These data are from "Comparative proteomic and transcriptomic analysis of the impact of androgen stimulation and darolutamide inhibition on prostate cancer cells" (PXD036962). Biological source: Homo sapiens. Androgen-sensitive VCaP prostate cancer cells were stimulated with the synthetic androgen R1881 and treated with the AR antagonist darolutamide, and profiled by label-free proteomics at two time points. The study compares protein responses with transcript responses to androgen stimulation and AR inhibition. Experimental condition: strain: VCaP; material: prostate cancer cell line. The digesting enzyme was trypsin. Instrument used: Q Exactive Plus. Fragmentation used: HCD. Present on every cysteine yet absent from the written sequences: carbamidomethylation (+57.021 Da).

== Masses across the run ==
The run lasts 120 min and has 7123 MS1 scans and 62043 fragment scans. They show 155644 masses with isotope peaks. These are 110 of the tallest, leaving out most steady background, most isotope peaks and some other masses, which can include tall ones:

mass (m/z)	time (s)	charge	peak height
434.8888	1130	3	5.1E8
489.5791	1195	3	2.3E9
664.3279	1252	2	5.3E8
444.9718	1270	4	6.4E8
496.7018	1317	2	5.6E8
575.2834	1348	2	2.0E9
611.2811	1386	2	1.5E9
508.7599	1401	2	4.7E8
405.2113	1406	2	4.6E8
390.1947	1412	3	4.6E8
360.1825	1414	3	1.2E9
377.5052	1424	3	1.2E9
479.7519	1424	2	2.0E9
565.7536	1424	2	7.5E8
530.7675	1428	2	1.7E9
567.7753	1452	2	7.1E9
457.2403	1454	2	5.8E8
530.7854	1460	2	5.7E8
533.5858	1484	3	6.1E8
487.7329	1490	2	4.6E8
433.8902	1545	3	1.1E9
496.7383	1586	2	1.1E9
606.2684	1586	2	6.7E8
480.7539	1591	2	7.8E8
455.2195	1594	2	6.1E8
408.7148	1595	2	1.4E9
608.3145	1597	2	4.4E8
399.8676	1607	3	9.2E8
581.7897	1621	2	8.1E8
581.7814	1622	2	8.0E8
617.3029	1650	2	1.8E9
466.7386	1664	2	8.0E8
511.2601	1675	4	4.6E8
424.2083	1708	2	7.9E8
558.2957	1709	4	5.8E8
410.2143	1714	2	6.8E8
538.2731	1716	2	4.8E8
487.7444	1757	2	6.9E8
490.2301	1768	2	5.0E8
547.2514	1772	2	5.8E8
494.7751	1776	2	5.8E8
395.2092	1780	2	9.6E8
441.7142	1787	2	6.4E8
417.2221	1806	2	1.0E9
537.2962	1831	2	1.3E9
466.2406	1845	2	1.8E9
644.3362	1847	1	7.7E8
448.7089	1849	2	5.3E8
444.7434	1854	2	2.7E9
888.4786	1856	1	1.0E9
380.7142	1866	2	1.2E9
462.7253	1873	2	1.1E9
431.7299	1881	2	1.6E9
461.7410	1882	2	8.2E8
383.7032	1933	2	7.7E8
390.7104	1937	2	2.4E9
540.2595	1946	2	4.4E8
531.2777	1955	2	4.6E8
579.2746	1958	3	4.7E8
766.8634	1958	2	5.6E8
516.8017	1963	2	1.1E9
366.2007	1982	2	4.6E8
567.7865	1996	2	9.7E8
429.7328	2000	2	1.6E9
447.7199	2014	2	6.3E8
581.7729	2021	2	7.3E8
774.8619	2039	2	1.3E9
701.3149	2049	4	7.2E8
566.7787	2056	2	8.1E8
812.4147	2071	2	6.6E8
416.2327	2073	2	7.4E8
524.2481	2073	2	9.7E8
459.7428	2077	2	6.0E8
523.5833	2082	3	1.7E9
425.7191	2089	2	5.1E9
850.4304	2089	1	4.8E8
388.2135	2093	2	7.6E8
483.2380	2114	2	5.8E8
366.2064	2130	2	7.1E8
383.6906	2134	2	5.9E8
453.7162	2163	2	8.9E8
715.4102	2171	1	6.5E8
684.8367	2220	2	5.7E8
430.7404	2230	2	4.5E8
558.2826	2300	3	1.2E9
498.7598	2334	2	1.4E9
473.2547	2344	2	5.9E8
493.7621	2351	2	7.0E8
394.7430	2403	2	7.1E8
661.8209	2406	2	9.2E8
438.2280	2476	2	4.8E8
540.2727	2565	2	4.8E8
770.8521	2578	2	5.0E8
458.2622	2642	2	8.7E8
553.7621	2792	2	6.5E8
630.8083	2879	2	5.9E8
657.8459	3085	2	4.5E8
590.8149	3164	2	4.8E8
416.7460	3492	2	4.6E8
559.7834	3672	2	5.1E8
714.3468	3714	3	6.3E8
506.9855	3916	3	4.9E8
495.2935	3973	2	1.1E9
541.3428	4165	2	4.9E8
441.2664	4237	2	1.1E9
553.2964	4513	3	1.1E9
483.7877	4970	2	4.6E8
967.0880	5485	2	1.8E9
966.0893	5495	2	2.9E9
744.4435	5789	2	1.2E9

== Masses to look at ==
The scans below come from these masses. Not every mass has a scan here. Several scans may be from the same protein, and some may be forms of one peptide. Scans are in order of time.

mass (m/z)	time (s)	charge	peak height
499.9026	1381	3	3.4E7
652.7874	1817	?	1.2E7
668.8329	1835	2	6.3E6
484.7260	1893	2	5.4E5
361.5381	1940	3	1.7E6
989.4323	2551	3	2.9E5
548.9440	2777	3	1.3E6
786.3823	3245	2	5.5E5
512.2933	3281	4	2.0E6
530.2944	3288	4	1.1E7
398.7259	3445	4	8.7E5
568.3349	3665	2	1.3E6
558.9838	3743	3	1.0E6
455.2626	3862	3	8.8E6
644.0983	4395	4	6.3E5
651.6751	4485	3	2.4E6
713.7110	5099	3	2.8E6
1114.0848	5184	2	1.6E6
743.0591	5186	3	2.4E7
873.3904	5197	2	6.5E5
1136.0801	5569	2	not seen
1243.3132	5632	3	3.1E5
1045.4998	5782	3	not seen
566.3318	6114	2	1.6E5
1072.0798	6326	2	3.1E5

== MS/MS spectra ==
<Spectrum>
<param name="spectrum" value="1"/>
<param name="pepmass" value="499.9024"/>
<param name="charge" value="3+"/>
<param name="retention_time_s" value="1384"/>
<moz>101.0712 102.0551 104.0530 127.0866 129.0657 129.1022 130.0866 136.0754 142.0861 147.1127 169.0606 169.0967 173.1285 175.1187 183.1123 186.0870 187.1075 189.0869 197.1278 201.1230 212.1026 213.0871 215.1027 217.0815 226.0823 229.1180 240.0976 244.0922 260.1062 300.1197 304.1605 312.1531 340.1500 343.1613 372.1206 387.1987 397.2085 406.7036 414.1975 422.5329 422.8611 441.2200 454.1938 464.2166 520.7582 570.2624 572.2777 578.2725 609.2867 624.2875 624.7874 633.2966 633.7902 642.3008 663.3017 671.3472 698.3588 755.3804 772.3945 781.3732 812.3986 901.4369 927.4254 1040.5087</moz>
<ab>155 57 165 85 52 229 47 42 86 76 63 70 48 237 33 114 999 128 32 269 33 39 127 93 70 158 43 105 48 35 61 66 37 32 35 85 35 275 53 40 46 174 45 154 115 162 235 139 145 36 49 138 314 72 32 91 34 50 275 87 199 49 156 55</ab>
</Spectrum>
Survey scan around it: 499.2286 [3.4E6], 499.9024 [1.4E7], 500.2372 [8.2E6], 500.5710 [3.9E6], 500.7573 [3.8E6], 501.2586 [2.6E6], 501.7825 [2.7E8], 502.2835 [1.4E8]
Assignments: 175.12: y1; 304.16: y2; 441.22: y3; 570.26: y4; 698.36: y5; 755.38: y6; 812.40: y7; 406.70: y7++; 927.43: y8; 464.22: y8++; 1040.51: y9; 520.76: y9++; 578.27: y10++; 642.30: y11++; 215.10: b2; 343.16: b3; 633.30: y11-H2O++; 633.79: y11-NH3++; 187.11: a2; 201.12: internal DL-CO; 229.12: internal DL; 244.09: internal QD; 101.07: immonium Q; 102.06: immonium E
Proposed sequence: DVQDLDGGKEHER
Posterior probability: 0.99
Lower-ranked matches: none found

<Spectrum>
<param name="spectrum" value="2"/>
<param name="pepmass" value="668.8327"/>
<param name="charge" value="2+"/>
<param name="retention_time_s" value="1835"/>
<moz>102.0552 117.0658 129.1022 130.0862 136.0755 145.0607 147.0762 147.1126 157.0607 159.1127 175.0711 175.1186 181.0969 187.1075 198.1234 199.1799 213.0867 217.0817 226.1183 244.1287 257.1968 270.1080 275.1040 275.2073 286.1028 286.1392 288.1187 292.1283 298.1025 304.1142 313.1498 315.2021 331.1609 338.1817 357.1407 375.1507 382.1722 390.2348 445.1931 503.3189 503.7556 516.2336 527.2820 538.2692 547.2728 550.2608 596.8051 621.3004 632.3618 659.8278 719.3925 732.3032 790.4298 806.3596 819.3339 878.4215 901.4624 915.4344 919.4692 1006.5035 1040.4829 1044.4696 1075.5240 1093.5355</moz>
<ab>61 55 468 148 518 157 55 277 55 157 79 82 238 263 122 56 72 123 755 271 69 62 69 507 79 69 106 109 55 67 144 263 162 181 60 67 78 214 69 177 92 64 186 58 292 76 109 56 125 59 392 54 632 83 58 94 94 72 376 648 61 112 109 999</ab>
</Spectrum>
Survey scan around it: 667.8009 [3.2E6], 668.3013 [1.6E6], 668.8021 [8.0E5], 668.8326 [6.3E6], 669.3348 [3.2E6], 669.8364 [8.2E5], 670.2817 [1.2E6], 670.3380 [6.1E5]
Assignments: 147.11: y1; 275.21: y2; 390.23: y3; 503.32: y4; 632.36: y5; 719.39: y6; 790.43: y7; 919.47: y8; 1006.50: y9; 503.76: y9++; 1093.54: y10; 547.27: y10++; 596.81: y11++; 145.06: b2; 244.13: b3; 331.16: b4; 129.10: y1-H2O; 130.09: y1-NH3; 257.20: y2-H2O; 901.46: y8-H2O; 1075.52: y10-H2O; 538.27: y10-H2O++; 226.12: b3-H2O; 313.15: b4-H2O; 117.07: a2; 659.83: precursor-H2O++; 147.08: internal SS-CO; 157.06: internal SS-H2O; 159.11: internal SV-CO; 175.07: internal SS; 187.11: internal SV; 217.08: internal SE; 270.11: internal SEA-H2O; 286.10: internal SSE-H2O; 288.12: internal SEA; 304.11: internal SSE; 375.15: internal SSEA; 445.19: internal SELD; 102.06: immonium E
Proposed sequence: GSVSSEASELDKK
Posterior probability: 0.99
Lower-ranked matches: none found

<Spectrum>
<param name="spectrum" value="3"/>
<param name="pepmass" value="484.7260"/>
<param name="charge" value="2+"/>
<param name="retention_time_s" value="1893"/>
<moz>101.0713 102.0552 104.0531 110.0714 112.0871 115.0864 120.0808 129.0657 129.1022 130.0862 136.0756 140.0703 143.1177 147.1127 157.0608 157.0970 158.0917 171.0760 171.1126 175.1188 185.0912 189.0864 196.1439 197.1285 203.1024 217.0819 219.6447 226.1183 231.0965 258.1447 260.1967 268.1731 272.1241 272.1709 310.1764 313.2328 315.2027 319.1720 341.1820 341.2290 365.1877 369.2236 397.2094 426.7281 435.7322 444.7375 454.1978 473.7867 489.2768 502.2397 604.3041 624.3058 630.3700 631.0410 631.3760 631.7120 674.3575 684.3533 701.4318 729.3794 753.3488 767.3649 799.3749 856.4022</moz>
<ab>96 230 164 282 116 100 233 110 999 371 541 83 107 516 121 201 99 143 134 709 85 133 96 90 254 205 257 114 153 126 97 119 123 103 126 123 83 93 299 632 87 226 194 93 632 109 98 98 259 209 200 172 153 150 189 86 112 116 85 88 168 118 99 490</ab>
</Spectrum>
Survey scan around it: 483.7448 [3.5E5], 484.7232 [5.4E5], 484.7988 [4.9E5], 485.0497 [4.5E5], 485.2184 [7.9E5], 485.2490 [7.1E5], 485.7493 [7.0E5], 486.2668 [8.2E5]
Assignments: 147.11: y1; 365.19: y3; 231.10: b2; 129.10: y1-H2O; 130.09: y1-NH3; 674.36: y6-CH4SO; 203.10: a2; 102.06: immonium E; 104.05: immonium M
Proposed sequence: TEMEIAM(+15.99)K
Posterior probability: 0.80
Lower-ranked matches: TEM(+15.99)EIAMK 0.10
The site of the modification is ambiguous.
Probably co-isolated: SDYDGIGSR [z=2] - 175.12: y1; 319.17: y3; 489.28: y5; 604.30: y6; 767.36: y7

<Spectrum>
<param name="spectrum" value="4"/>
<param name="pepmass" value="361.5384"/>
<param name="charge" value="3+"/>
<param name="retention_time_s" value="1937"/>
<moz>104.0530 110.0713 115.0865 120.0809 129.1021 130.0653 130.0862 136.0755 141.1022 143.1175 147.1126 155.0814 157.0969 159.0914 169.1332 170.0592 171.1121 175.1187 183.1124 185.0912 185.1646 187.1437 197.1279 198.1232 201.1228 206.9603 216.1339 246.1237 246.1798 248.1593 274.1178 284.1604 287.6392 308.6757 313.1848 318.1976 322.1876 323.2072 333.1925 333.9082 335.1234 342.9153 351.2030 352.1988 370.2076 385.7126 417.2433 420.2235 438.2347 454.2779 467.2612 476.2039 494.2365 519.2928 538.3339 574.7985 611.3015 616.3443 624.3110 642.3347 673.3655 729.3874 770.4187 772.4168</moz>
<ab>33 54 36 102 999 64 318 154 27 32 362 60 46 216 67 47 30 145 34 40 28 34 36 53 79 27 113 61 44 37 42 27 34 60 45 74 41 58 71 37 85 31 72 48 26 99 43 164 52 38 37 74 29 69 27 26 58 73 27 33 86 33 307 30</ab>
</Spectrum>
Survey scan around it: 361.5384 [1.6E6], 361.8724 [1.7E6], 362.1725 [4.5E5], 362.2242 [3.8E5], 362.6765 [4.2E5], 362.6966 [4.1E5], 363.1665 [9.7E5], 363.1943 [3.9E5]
Assignments: 147.11: y1; 333.19: y2; 420.22: y3; 519.29: y4; 616.34: y5; 308.68: y5++; 673.37: y6; 770.42: y7; 385.71: y7++; 185.09: b2; 313.18: b3; 157.10: b3++; 467.26: b5; 129.10: y1-H2O; 130.09: y1-NH3; 284.16: internal PVS; 351.20: internal PGPV; 370.21: internal SKPG; 438.23: internal PGPVS; 624.31: internal PGPVSW; 159.09: immonium W
Proposed sequence: PSKPGPVSWK
Posterior probability: 0.99
Lower-ranked matches: none found

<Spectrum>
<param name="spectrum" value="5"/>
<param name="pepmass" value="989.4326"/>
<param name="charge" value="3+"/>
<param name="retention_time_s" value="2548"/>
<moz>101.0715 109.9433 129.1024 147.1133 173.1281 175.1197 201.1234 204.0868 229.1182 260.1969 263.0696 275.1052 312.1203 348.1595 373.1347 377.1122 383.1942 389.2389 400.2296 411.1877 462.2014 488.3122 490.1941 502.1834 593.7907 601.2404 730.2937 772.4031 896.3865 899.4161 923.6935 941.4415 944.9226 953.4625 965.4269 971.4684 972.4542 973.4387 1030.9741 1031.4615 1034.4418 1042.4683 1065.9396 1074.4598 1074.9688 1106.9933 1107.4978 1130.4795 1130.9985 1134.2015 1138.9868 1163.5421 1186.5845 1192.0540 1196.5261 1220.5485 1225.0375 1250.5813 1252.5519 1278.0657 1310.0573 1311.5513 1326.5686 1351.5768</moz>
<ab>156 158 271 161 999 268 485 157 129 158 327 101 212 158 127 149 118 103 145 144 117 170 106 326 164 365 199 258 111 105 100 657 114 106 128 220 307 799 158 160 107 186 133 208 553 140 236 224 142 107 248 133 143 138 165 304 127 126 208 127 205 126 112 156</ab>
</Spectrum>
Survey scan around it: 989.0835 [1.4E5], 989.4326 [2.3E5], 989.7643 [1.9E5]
Assignments: 175.12: y1; 400.23: y3; 772.40: y6; 1186.58: y10; 593.79: y10++; 896.39: y15++; 944.92: y16++; 973.44: y17++; 1074.46: y19++; 1138.99: y20++; 1252.55: y23++; 1310.06: y24++; 201.12: b2; 348.16: b3; 941.44: y17-CH4SO++; 1042.47: y19-CH4SO++; 1065.94: y19-NH3++; 1106.99: y20-CH4SO++; 1130.48: y20-NH3++; 1220.55: y23-CH4SO++; 1278.07: y24-CH4SO++; 173.13: a2; 377.11: internal M(+15.99)DGG; 101.07: immonium Q; 1107.50: y20-CH4SO++ 13C
Proposed sequence: TVM(+15.99)DGGLESDGPNM(+15.99)TENGLEDESRPQR
Posterior probability: 0.90
Lower-ranked matches: none found

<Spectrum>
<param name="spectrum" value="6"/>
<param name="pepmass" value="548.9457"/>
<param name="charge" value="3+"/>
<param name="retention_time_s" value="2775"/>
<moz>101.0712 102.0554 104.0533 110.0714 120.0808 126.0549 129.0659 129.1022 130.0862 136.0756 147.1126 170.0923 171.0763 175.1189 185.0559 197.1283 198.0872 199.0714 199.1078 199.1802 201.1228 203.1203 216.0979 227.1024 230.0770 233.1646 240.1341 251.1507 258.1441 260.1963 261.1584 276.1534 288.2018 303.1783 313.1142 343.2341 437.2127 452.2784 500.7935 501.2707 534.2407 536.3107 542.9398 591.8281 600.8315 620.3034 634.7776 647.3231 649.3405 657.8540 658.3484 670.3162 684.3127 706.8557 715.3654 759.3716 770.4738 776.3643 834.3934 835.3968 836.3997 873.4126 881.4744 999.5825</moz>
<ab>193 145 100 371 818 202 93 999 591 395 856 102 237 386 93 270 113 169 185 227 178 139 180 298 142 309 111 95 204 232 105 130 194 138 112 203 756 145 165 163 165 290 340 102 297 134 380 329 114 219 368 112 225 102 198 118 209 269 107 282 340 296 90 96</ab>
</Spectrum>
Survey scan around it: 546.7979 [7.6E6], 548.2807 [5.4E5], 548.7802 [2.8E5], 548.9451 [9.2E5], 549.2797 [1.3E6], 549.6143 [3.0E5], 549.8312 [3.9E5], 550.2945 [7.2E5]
Assignments: 147.11: y1; 260.20: y2; 500.79: y8++; 536.31: y9++; 600.83: y10++; 658.35: y11++; 715.37: y12++; 216.10: b2; 129.10: y1-H2O; 130.09: y1-NH3; 591.83: y10-H2O++; 649.34: y11-H2O++; 706.86: y12-NH3++; 198.09: b2-H2O; 199.07: b2-NH3; 313.11: b3-NH3; 634.78: b11-H2O++; 684.31: b12-H2O++; 101.07: a1; 542.94: precursor-H2O+++; 102.06: immonium E
Proposed sequence: QSNN(+0.98)EANLREEVLK
Posterior probability: 0.50
Lower-ranked matches: QSN(+0.98)NEANLREEVLK 0.50
The site of the modification is ambiguous.

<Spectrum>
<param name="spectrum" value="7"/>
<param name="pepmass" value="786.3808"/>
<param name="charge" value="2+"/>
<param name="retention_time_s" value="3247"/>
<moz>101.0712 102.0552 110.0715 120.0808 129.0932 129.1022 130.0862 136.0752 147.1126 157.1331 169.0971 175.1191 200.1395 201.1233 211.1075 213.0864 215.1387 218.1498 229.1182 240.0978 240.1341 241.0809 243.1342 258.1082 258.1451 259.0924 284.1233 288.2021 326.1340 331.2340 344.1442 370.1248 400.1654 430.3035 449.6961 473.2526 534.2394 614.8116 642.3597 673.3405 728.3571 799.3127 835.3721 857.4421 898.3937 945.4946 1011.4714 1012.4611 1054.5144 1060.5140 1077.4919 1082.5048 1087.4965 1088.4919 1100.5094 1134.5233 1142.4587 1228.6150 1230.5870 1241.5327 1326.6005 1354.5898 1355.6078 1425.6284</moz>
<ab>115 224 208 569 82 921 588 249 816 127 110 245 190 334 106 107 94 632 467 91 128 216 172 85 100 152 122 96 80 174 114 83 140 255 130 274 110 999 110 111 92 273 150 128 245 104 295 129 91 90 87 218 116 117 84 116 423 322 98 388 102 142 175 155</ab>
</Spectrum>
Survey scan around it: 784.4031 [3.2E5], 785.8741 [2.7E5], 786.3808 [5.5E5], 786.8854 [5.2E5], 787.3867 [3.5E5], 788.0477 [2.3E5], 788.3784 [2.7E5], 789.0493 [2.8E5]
Assignments: 147.11: y1; 218.15: y2; 331.23: y3; 430.30: y4; 945.49: y8; 473.25: y8++; 1228.62: y11; 614.81: y11++; 229.12: b2; 344.14: b3; 1142.46: b10; 1241.53: b11; 129.10: y1-H2O; 130.09: y1-NH3; 200.14: y2-H2O; 211.11: b2-H2O; 326.13: b3-H2O; 201.12: a2; 169.10: internal PA; 213.09: internal DP; 284.12: internal DPA; 102.06: immonium E
Proposed sequence: (+27.99)-SLDPADERDDVLAK
Posterior probability: 0.75
Lower-ranked matches: S(+27.99)LDPADERDDVLAK 0.10; something unlisted 0.15
The site of the modification is ambiguous.

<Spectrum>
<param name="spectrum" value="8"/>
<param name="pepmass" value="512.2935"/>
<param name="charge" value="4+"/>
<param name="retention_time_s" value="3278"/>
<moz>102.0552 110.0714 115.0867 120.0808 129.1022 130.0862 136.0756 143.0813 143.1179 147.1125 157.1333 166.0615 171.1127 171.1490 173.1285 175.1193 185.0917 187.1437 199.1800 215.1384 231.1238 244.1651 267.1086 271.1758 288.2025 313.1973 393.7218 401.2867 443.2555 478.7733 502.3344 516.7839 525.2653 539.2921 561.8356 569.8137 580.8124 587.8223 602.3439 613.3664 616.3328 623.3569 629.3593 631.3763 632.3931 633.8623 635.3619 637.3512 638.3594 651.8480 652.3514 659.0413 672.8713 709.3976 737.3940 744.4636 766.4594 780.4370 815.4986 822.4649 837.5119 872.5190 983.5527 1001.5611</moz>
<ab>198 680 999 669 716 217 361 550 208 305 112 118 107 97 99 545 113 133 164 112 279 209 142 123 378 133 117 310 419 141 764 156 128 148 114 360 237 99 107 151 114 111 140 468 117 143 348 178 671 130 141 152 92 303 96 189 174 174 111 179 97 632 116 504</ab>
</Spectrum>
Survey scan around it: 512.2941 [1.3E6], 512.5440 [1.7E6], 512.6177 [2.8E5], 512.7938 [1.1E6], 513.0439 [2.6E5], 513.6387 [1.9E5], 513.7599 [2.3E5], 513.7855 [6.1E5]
Assignments: 175.12: y1; 288.20: y2; 401.29: y3; 502.33: y4; 631.38: y5; 744.46: y6; 815.50: y7; 872.52: y8; 1001.56: y9; 569.81: y10++; 633.86: y11++; 602.34: y16+++; 635.36: y17+++; 659.04: y18+++; 143.08: b2; 780.44: b8; 587.82: b11++; 616.33: b12++; 651.85: b13++; 271.18: y2-NH3; 613.37: y5-H2O; 983.55: y9-H2O; 115.09: a2; 143.12: internal AV-CO; 171.11: internal AV; 187.14: internal TL-CO; 215.14: internal TL; 267.11: internal HE; 313.20: internal VGR; 102.06: immonium E; 110.07: immonium H; 652.35: b13++ 13C
Proposed sequence: AAVGRPLDKHEGALETLLR
Posterior probability: 0.99
Lower-ranked matches: none found

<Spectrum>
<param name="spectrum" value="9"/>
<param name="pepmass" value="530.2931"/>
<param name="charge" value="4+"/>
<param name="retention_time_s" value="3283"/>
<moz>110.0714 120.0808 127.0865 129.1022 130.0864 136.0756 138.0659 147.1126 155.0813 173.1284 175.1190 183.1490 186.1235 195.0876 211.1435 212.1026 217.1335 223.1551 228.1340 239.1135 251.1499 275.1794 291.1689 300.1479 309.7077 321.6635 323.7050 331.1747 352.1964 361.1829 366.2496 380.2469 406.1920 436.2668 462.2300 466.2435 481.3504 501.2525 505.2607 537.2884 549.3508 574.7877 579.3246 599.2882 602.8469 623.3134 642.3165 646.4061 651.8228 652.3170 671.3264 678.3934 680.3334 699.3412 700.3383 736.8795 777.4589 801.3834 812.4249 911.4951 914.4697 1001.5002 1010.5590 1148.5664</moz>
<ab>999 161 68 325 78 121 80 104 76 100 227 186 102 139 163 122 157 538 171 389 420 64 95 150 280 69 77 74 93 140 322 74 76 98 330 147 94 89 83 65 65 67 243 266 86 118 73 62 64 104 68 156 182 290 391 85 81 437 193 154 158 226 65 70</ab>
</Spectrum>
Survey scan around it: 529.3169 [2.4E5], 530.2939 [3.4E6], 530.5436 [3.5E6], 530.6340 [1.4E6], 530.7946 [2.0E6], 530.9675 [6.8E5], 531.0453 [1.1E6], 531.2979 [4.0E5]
Assignments: 175.12: y1; 361.18: y3; 462.23: y4; 599.29: y5; 300.15: y5++; 700.34: y6; 801.38: y7; 914.47: y8; 1001.50: y9; 501.25: y9++; 1148.57: y10; 574.79: y10++; 623.31: y11++; 651.82: y12++; 680.33: y13++; 736.88: y14++; 251.15: b2; 436.27: b4; 646.41: b6; 323.71: b6++; 380.25: b7++; 602.85: b12++; 671.33: y13-H2O++; 223.16: a2; 127.09: internal GP-CO; 155.08: internal GP; 183.15: internal PL-CO; 186.12: internal GK; 211.14: internal PL; 212.10: internal GGP; 228.13: internal LGG; 239.11: internal TH; 110.07: immonium H; 120.08: immonium F
Proposed sequence: HIGKPLLGGPFSLTTHTGER
Posterior probability: 0.99
Lower-ranked matches: none found

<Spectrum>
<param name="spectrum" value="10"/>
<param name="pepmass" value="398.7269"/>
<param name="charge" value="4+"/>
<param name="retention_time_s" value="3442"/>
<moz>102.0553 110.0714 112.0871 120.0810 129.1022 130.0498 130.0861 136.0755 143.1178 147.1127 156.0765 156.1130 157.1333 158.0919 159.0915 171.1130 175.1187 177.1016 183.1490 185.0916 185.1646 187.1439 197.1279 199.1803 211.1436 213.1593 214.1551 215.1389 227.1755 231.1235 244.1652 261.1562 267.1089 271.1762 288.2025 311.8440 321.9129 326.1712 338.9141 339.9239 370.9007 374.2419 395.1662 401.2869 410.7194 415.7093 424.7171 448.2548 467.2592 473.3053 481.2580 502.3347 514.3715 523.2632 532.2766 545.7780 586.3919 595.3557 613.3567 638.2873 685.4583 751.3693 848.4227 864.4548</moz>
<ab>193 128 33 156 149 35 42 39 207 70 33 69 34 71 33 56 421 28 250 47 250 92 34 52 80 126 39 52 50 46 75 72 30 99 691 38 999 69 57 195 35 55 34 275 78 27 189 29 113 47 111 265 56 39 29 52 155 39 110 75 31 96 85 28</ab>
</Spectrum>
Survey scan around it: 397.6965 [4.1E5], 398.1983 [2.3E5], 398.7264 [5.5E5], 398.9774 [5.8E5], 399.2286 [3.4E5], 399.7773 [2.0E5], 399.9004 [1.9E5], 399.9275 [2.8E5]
Compared with scan 8, the neutral mass is about 454.27 Da lighter. The peaks in common include scan 8's y1, y2, y3 and y4. Moved by the same mass, divided by the ion's charge: that scan's b8 to 326.17 (b3 here), b13++ to 424.72 (b8++ here).
Assignments: 175.12: y1; 288.20: y2; 401.29: y3; 502.33: y4; 211.14: b2; 326.17: b3; 848.42: b8; 424.72: b8++; 481.26: b9++; 545.78: b10++; 158.09: y1-NH3; 271.18: y2-NH3; 415.71: b8-H2O++; 183.15: a2; 187.14: internal TL-CO; 197.13: internal TL-H2O; 199.18: internal LL-CO; 215.14: internal TL; 227.18: internal LL; 267.11: internal HE; 395.17: internal HEGA; 102.06: immonium E; 110.07: immonium H; 112.09: immonium R-NH3
Proposed sequence: PLDKHEGALETLLR
Posterior probability: 0.99
Lower-ranked matches: none found

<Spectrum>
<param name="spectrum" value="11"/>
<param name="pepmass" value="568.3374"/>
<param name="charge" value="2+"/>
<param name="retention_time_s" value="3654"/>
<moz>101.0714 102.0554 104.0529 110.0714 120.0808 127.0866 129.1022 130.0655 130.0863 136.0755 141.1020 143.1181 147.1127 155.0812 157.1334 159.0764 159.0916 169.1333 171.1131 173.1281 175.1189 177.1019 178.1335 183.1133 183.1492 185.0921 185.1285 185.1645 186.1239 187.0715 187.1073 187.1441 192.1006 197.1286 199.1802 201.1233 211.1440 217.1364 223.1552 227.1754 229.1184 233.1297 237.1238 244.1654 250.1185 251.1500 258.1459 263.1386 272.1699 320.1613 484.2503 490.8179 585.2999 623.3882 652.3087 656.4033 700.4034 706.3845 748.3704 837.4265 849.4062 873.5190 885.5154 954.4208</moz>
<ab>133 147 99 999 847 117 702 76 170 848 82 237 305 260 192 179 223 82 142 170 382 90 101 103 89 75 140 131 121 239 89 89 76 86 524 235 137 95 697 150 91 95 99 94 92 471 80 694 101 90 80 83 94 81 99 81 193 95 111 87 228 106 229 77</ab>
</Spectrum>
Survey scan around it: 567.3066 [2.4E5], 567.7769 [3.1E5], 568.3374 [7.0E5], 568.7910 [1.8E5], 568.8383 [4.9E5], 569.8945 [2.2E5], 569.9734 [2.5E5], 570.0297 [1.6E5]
Assignments: nothing assigned
Proposed sequence: no peptide assigned

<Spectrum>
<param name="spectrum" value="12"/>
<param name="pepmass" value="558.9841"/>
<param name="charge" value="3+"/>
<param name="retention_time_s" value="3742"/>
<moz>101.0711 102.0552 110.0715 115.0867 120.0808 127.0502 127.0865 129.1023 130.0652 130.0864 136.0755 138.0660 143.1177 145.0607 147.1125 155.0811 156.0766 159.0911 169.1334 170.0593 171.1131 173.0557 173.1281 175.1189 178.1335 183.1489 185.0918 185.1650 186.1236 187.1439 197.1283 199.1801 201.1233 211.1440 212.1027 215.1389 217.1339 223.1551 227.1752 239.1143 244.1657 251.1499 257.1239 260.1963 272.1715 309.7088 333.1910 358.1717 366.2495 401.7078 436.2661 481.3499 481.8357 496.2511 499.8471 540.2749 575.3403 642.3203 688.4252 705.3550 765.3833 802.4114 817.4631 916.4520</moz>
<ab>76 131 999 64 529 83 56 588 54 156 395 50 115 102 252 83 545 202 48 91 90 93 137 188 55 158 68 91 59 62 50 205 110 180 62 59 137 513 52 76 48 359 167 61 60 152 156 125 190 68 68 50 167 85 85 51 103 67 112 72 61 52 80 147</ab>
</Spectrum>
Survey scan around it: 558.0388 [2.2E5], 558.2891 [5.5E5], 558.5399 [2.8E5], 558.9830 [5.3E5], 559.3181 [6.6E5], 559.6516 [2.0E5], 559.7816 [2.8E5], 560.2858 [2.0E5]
Compared with scan 9, this peptide measures about 443.21 Da lighter. Recurring here: that scan's b2 and b4. Shifted by that mass, divided by the ion's charge: scan 9's y5 to 156.08 (y1 here), y6 to 257.12 (y2 here), y7 to 358.17 (y3 here), y10 to 705.36 (y6 here), y11++ to 401.71 (y7++ here).
Assignments: 156.08: y1; 257.12: y2; 358.17: y3; 705.36: y6; 802.41: y7; 401.71: y7++; 916.45: y9; 251.15: b2; 436.27: b4; 138.07: y1-H2O; 239.11: y2-H2O; 540.27: y5-H2O; 223.16: a2; 212.10: internal GGP; 110.07: immonium H; 120.08: immonium F
Proposed sequence: HIGKPLLGGPFSLTTH
Posterior probability: 0.99
Lower-ranked matches: none found

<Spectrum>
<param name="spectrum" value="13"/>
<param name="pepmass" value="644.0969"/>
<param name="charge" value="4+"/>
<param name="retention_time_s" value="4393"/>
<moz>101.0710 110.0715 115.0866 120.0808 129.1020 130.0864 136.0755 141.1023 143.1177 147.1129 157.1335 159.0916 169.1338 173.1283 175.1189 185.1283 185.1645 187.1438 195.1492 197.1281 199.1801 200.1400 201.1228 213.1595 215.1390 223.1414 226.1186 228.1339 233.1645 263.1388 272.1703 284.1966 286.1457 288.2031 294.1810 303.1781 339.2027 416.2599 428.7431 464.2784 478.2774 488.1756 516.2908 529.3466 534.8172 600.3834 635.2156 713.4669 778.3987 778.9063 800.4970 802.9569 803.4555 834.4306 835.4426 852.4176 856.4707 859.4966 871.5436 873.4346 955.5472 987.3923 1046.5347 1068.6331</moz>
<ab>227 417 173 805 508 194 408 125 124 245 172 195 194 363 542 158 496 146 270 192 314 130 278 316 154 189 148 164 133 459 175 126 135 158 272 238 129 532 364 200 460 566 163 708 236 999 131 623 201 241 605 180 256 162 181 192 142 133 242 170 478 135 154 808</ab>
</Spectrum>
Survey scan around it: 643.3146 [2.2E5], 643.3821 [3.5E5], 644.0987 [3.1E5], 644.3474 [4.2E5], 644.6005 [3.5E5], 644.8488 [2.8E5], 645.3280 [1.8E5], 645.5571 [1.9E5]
Assignments: 175.12: y1; 303.18: y2; 416.26: y3; 529.35: y4; 600.38: y5; 713.47: y6; 800.50: y7; 871.54: y8; 284.20: b3; 856.47: b8; 428.74: b8++; 955.55: b9; 478.28: b9++; 1068.63: b10; 534.82: b10++; 778.40: b14++; 143.12: a2; 157.13: internal LA-CO; 173.13: internal SL-CO; 185.13: internal LA; 185.16: internal VI-CO; 200.14: internal QV-CO; 201.12: internal SL; 213.16: internal VI; 228.13: internal QV; 488.18: internal PW(+31.99)GD; 635.22: internal PW(+31.99)GDM(+15.99); 101.07: immonium Q; 110.07: immonium H; 159.09: immonium W; 778.91: b14++ 13C
Proposed sequence: IGLIHGHQVIPW(+31.99)GDM(+15.99)ASLALLQR
Posterior probability: 0.85
Lower-ranked matches: something unlisted 0.15

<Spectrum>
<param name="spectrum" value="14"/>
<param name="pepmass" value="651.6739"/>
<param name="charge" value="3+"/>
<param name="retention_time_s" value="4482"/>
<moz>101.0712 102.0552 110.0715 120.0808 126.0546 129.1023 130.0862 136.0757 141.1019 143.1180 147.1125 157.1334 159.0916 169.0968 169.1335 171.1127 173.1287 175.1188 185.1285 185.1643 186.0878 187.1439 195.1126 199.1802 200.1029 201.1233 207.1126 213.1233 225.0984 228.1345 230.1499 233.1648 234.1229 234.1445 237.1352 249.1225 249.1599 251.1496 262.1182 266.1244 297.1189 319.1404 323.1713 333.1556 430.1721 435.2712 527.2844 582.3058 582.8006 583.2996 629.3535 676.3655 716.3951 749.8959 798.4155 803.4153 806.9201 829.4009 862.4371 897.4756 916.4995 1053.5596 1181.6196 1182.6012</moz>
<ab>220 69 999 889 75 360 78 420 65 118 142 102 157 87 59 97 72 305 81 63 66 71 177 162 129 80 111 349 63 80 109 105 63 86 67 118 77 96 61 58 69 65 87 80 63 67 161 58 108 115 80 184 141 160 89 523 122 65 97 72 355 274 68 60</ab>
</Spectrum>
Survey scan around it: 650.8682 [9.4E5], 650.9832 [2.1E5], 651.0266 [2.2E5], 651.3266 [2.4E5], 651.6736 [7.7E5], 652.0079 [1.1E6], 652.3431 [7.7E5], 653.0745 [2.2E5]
Assignments: 175.12: y1; 435.27: y3; 629.35: y5; 803.42: y7; 916.50: y8; 1053.56: y9; 527.28: y9++; 1181.62: y10; 676.37: y12++; 749.90: y13++; 806.92: y14++; 213.12: b2; 582.31: y10-H2O++; 582.80: y10-NH3++; 862.44: y15-NH3++; 195.11: b2-H2O; 323.17: b3-H2O; 185.13: a2; 143.12: internal GL-CO; 171.11: internal GL; 173.13: internal LS-CO; 200.10: internal AQ; 201.12: internal LS; 234.12: internal NF-CO; 251.15: internal HL; 262.12: internal NF; 266.12: internal QH; 319.14: internal NFG; 101.07: immonium Q; 110.07: immonium H; 120.08: immonium F; 583.30: y10-NH3++ 13C
Proposed sequence: (+27.99)-IAQNFGLQHLSSGHFLR
Posterior probability: 0.75
Lower-ranked matches: something unlisted 0.25

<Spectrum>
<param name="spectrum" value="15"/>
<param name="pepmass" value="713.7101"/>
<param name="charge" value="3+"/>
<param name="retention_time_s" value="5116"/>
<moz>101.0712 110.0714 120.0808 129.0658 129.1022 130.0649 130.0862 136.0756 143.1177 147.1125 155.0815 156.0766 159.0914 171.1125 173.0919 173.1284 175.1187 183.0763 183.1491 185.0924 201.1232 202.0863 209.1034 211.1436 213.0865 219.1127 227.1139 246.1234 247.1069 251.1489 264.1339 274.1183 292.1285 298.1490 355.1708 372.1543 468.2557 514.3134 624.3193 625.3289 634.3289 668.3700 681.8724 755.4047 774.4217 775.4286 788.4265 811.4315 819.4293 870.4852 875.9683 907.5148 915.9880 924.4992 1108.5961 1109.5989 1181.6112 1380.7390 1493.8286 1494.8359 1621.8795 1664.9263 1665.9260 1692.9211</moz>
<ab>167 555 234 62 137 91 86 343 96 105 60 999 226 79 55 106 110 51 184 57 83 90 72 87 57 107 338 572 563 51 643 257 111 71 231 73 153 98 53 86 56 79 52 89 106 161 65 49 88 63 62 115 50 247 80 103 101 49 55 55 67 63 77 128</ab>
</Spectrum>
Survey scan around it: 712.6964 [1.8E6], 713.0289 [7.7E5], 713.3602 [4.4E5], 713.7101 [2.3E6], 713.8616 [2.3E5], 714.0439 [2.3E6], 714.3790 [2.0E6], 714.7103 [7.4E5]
Assignments: 156.08: y1; 227.11: y2; 298.15: y3; 355.17: y4; 468.26: y5; 668.37: y7; 755.40: y8; 819.43: y15++; 875.97: y16++; 924.50: y17++; 292.13: b2; 209.10: y2-H2O; 915.99: y17-NH3++; 274.12: b2-H2O; 372.15: b3-NH3; 1181.61: b10-NH3; 101.07: a1; 264.13: a2; 129.07: internal GA; 143.12: internal LG-CO; 171.11: internal LG; 173.13: internal SL-CO; 183.15: internal PL-CO; 201.12: internal SL; 211.14: internal PL; 514.31: internal PLFR; 110.07: immonium H; 120.08: immonium F; 136.08: immonium Y; 159.09: immonium W
Proposed sequence: QYPLFRPPAQWSSLLGAAH
Posterior probability: 0.99
Lower-ranked matches: none found

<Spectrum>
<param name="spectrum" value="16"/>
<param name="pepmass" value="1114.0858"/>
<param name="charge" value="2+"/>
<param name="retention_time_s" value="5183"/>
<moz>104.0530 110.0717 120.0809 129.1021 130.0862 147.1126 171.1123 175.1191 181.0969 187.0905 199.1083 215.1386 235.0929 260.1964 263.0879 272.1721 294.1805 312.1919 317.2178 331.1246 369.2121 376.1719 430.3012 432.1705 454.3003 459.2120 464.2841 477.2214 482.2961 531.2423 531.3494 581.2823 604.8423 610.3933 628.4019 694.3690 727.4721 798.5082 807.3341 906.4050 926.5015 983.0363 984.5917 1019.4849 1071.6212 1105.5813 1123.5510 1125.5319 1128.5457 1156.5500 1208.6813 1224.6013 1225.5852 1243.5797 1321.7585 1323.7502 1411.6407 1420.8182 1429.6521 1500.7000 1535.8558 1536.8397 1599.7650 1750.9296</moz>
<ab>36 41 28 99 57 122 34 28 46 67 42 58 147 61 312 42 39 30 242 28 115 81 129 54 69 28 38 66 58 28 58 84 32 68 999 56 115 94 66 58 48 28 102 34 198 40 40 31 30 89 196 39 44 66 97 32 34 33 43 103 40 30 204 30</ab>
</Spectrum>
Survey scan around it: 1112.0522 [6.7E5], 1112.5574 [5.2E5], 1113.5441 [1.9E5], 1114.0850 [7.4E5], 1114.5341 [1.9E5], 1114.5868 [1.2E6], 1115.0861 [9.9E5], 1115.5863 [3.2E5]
Assignments: 147.11: y1; 260.20: y2; 317.22: y3; 430.30: y4; 531.35: y5; 628.40: y6; 727.47: y7; 798.51: y8; 984.59: y9; 1071.62: y10; 1208.68: y11; 604.84: y11++; 1321.76: y12; 1420.82: y13; 1535.86: y14; 1750.93: y16; 926.50: y17++; 983.04: y18++; 263.09: b2; 376.17: b3; 477.22: b4; 807.33: b7; 906.41: b8; 1019.48: b9; 1156.55: b10; 1243.58: b11; 1429.65: b12; 1500.70: b13; 1599.77: b14; 129.10: y1-H2O; 130.09: y1-NH3; 610.39: y6-H2O; 459.21: b4-H2O; 1411.64: b12-H2O; 235.09: a2; 1128.55: a10; 171.11: internal AV; 181.10: internal PT-H2O; 199.11: internal PT; 215.14: internal IT; 294.18: internal PTL-H2O; 312.19: internal PTL; 331.12: internal SQD; 369.21: internal AVPT; 432.17: internal TSQD; 482.30: internal PTLGL; 104.05: immonium M; 110.07: immonium H
Proposed sequence: MMITSQDVLHSWAVPTLGLK
Posterior probability: 0.99
Lower-ranked matches: none found

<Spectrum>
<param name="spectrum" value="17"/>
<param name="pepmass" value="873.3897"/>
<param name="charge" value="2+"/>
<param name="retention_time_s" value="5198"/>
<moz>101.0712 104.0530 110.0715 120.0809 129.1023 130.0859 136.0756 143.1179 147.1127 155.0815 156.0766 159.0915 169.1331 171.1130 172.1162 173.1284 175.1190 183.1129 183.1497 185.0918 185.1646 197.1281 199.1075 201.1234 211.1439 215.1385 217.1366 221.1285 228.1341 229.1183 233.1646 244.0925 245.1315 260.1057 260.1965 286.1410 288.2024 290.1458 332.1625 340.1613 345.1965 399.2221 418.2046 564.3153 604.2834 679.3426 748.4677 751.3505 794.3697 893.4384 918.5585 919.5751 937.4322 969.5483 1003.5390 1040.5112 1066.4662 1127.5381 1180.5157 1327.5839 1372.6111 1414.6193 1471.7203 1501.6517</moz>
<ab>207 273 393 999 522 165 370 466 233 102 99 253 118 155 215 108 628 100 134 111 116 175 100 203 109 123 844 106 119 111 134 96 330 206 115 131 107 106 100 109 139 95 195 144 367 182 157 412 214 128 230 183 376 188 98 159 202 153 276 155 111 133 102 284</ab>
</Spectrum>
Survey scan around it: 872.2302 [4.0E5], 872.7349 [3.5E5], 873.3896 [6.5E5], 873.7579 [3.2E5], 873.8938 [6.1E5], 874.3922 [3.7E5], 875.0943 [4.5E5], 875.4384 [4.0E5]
Assignments: 175.12: y1; 290.15: y2; 418.20: y3; 604.28: y4; 751.35: y5; 937.43: y6; 1066.47: y7; 1180.52: y8; 1327.58: y9; 1414.62: y10; 1501.65: y11; 245.13: b2; 332.16: b3; 217.14: a2; 173.13: internal LS-CO; 183.11: internal LS-H2O; 201.12: internal LS; 244.09: internal NE; 101.07: immonium Q; 104.05: immonium M; 120.08: immonium F; 159.09: immonium W
Proposed sequence: MLSSFNEWFWQDR
Posterior probability: 0.99
Lower-ranked matches: none found

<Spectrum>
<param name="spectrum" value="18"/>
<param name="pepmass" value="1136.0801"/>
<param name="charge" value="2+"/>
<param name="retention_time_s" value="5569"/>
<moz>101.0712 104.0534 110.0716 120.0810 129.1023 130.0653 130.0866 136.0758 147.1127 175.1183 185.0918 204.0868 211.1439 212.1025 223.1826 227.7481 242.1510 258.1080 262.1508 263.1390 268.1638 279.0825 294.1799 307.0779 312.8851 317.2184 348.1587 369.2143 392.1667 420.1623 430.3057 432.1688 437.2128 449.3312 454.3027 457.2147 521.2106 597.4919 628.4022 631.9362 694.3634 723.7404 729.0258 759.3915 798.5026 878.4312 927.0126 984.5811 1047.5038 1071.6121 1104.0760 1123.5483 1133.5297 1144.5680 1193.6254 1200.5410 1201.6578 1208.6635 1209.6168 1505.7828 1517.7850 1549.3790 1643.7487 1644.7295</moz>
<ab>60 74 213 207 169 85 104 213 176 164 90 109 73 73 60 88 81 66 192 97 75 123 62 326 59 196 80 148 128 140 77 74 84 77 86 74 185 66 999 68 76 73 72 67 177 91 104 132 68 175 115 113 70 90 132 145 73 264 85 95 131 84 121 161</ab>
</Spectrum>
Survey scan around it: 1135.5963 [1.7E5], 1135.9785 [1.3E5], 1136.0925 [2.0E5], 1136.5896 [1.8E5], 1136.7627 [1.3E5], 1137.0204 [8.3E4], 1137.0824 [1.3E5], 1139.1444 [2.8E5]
Compared with scan 16, the neutral mass is about 43.99 Da heavier. Recurring here: scan 16's y1, y3, y4, y6, y8, y9, y10 and y11. Shifted by that mass: scan 16's b2 to 307.08, b3 to 420.16, b4 to 521.21, b10 to 1200.54, b14 to 1643.75.
Assignments: 147.11: y1; 317.22: y3; 430.31: y4; 628.40: y6; 798.50: y8; 984.58: y9; 1071.61: y10; 1208.66: y11; 307.08: b2; 420.16: b3; 521.21: b4; 1200.54: b10; 1643.75: b14; 129.10: y1-H2O; 130.09: y1-NH3; 457.21: b4-CH4SO; 279.08: a2; 392.17: a3; 1104.08: precursor-CH4SO++; 268.16: internal AVP; 369.21: internal AVPT; 432.17: internal TSQD; 101.07: immonium Q; 104.05: immonium M; 110.07: immonium H
Proposed sequence: (+27.99)-MM(+15.99)ITSQDVLHSWAVPTLGLK
Posterior probability: 0.55
Lower-ranked matches: (+27.99)-M(+15.99)MITSQDVLHSWAVPTLGLK 0.35
The site of the modification is ambiguous.

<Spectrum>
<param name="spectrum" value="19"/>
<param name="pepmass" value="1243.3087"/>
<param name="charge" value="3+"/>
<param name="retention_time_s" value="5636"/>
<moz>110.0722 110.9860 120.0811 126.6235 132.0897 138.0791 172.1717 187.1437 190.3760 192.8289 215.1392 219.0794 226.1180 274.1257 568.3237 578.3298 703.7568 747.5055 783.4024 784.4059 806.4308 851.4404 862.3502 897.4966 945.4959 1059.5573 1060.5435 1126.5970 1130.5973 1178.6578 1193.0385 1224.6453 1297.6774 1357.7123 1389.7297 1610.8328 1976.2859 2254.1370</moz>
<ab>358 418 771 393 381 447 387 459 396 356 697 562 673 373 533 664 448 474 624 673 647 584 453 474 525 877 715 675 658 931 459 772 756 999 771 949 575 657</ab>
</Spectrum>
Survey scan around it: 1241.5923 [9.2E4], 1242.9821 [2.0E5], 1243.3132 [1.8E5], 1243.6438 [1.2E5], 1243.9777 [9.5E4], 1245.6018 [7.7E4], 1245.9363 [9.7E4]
Assignments: 568.32: y6; 783.40: y8; 1059.56: y10; 1130.60: y11; 1357.71: y13; 1610.83: y16; 1126.60: y23++; 219.08: b2; 110.07: immonium H; 120.08: immonium F; 784.41: y8 13C
Proposed sequence: SMLSNFAQAPQLSVPGGLLGM(+15.99)PGVNIAYLNTGIGGHK via the M+2 peak
Posterior probability: 0.25
Lower-ranked matches: SMLSN(+0.98)FAQAPQLSVPGGLLGM(+15.99)PGVNIAYLNTGIGGHK via the M+1 peak 0.20; SMLSNFAQAPQ(+0.98)LSVPGGLLGM(+15.99)PGVNIAYLNTGIGGHK via the M+1 peak 0.05; SMLSNFAQ(+0.98)APQLSVPGGLLGM(+15.99)PGVNIAYLNTGIGGHK via the M+1 peak 0.05; something unlisted 0.45
The 1 Da shift has two readings: isotope or deamidation.

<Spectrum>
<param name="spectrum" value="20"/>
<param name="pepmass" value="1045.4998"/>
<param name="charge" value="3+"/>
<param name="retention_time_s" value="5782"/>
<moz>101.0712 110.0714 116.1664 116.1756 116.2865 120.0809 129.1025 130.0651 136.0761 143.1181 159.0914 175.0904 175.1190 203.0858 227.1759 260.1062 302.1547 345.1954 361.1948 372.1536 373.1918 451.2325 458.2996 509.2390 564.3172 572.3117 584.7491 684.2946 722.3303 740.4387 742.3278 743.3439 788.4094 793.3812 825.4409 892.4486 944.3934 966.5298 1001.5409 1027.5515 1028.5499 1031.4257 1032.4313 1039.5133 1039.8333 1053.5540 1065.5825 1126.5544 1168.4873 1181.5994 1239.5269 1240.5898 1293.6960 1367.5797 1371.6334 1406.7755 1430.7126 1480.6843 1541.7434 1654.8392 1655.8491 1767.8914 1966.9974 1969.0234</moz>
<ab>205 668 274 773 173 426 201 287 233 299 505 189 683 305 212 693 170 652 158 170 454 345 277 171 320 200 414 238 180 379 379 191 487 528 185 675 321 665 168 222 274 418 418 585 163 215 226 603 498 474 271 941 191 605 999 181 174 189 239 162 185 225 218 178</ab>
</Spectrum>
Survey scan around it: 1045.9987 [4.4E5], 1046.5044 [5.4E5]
Assignments: 175.12: y1; 361.19: y2; 742.33: y5; 944.39: y7; 1031.43: y8; 1168.49: y9; 584.75: y9++; 1239.53: y10; 1367.58: y12; 684.29: y12++; 1480.68: y13; 1430.71: y25++; 372.15: b3; 788.41: b6; 1053.55: b9; 1181.60: b10; 1541.74: b13; 1654.84: b14; 1767.89: b15; 1967.00: b18; 1039.51: precursor-H2O+++; 1039.83: precursor-NH3+++; 227.18: internal LL; 101.07: immonium Q; 110.07: immonium H; 120.08: immonium F; 136.08: immonium Y; 159.09: immonium W; 1032.43: y8 13C; 1655.85: b14 13C
Proposed sequence: (-17.03)-QYPLFRPPAQWSSLLGAAHSSDYSMWR
Posterior probability: 0.99
Lower-ranked matches: none found

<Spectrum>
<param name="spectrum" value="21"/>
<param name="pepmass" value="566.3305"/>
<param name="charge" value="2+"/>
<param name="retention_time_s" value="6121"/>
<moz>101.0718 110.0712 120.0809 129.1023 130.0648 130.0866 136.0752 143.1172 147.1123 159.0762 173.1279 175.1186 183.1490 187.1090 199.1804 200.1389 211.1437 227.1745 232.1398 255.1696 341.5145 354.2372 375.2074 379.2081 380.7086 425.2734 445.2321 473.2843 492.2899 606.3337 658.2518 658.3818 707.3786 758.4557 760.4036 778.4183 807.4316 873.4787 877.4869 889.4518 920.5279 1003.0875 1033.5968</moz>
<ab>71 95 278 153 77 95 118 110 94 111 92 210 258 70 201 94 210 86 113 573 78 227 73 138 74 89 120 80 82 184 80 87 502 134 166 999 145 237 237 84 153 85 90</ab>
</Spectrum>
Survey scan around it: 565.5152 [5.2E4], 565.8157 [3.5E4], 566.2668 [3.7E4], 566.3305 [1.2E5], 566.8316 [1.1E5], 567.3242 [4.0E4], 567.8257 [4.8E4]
Assignments: 175.12: y1; 232.14: y2; 379.21: y3; 492.29: y4; 606.33: y5; 707.38: y6; 778.42: y7; 877.49: y8; 255.17: b2; 354.24: b3; 425.27: b4; 760.40: y7-H2O; 380.71: y7-H2O++; 227.17: a2; 120.08: immonium F
Proposed sequence: (+27.99)-ILVATNLFGR
Posterior probability: 0.85
Lower-ranked matches: something unlisted 0.15

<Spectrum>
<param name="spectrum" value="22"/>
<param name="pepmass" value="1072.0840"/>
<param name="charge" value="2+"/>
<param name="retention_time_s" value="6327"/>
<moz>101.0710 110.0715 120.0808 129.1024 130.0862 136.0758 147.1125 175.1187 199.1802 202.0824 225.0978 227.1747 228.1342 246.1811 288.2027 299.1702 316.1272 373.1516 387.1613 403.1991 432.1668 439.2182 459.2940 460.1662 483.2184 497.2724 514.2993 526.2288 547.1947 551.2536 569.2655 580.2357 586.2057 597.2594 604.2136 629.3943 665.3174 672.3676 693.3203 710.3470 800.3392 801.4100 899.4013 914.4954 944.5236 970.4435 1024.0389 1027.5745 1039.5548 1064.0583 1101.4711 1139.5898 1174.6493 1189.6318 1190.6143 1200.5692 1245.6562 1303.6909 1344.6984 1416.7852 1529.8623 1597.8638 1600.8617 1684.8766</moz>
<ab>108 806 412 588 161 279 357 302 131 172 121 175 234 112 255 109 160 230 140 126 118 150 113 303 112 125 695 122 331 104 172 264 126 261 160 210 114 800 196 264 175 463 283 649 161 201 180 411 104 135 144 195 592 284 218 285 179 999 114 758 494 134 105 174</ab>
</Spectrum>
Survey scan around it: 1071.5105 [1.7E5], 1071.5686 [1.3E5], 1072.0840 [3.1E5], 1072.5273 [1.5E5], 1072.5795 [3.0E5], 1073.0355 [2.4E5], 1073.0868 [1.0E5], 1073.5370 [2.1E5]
Assignments: 175.12: y1; 288.20: y2; 514.30: y4; 672.37: y6; 801.41: y7; 914.50: y8; 1027.57: y9; 1174.65: y10; 1303.69: y11; 1416.79: y12; 1529.86: y13; 228.13: b2; 497.27: y4-NH3; 526.23: b5-NH3; 597.26: b6-NH3; 710.35: b7-NH3; 199.18: internal LI-CO; 202.08: internal NS; 227.17: internal LI; 299.17: internal NAL; 316.13: internal NSN; 387.16: internal SNNA; 120.08: immonium F
Proposed sequence: LNSNNALIEFLLEGTPEIR
Posterior probability: 0.90
Lower-ranked matches: none found

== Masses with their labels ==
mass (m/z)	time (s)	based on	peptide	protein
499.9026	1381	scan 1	DVQDLDGGKEHER	RUFY1
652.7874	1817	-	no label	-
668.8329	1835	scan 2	GSVSSEASELDKK	DTX3L
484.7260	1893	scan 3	TEMEIAM(+15.99)K (site uncertain)	RUFY1
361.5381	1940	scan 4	PSKPGPVSWK	SCO1
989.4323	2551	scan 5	TVM(+15.99)DGGLESDGPNM(+15.99)TENGLEDESRPQR	FXR2
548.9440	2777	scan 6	QSNN(+0.98)EANLREEVLK (site uncertain)	PDCD6IP
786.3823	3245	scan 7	(+27.99)-SLDPADERDDVLAK (site uncertain)	GATAD2B
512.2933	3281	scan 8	AAVGRPLDKHEGALETLLR	PDCD6IP
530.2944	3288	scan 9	HIGKPLLGGPFSLTTHTGER	SCO1
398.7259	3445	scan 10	PLDKHEGALETLLR	PDCD6IP
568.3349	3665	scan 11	no label	-
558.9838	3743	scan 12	HIGKPLLGGPFSLTTH	SCO1
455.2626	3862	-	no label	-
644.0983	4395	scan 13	IGLIHGHQVIPW(+31.99)GDM(+15.99)ASLALLQR	VPS29
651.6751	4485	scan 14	(+27.99)-IAQNFGLQHLSSGHFLR (uncertain)	AK4, if the peptide is right
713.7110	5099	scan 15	QYPLFRPPAQWSSLLGAAH	SPON2
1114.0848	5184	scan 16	MMITSQDVLHSWAVPTLGLK	MT-CO2
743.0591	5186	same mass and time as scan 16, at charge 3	MMITSQDVLHSWAVPTLGLK	MT-CO2
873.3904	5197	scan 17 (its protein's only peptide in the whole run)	MLSSFNEWFWQDR	CERS4 (rests on one peptide)
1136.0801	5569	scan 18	(+27.99)-MM(+15.99)ITSQDVLHSWAVPTLGLK (site uncertain)	MT-CO2
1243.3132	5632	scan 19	SMLSNFAQAPQLSVPGGLLGM(+15.99)PGVNIAYLNTGIGGHK via the M+2 peak (only a guess)	GATAD2B, if the peptide is right
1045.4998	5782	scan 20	(-17.03)-QYPLFRPPAQWSSLLGAAHSSDYSMWR	SPON2
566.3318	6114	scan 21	(+27.99)-ILVATNLFGR	DDX39A (or a close relative)
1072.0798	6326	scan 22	LNSNNALIEFLLEGTPEIR	COG3

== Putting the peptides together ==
- Scans 1 and 3: 2 peptides of RUN and FYVE domain-containing protein 1 (RUFY1, Q96T51). These scans cover residues 288-300 and 429-436 of its 708 residues.
- Scans 4, 9 and 12: 3 peptides of Protein SCO1 homolog, mitochondrial (SCO1, O75880). These scans cover residues 87-96 and 130-149 of its 301 residues.
- Scans 6, 8 and 10: 3 peptides of Programmed cell death 6-interacting protein (PDCD6IP, Q8WUM4). These scans cover residues 52-70 and 641-654 of its 868 residues.
- Scans 15 and 20: 2 peptides of Spondin-2 (SPON2, Q9BUD6). These scans cover residues 59-85 of its 331 residues.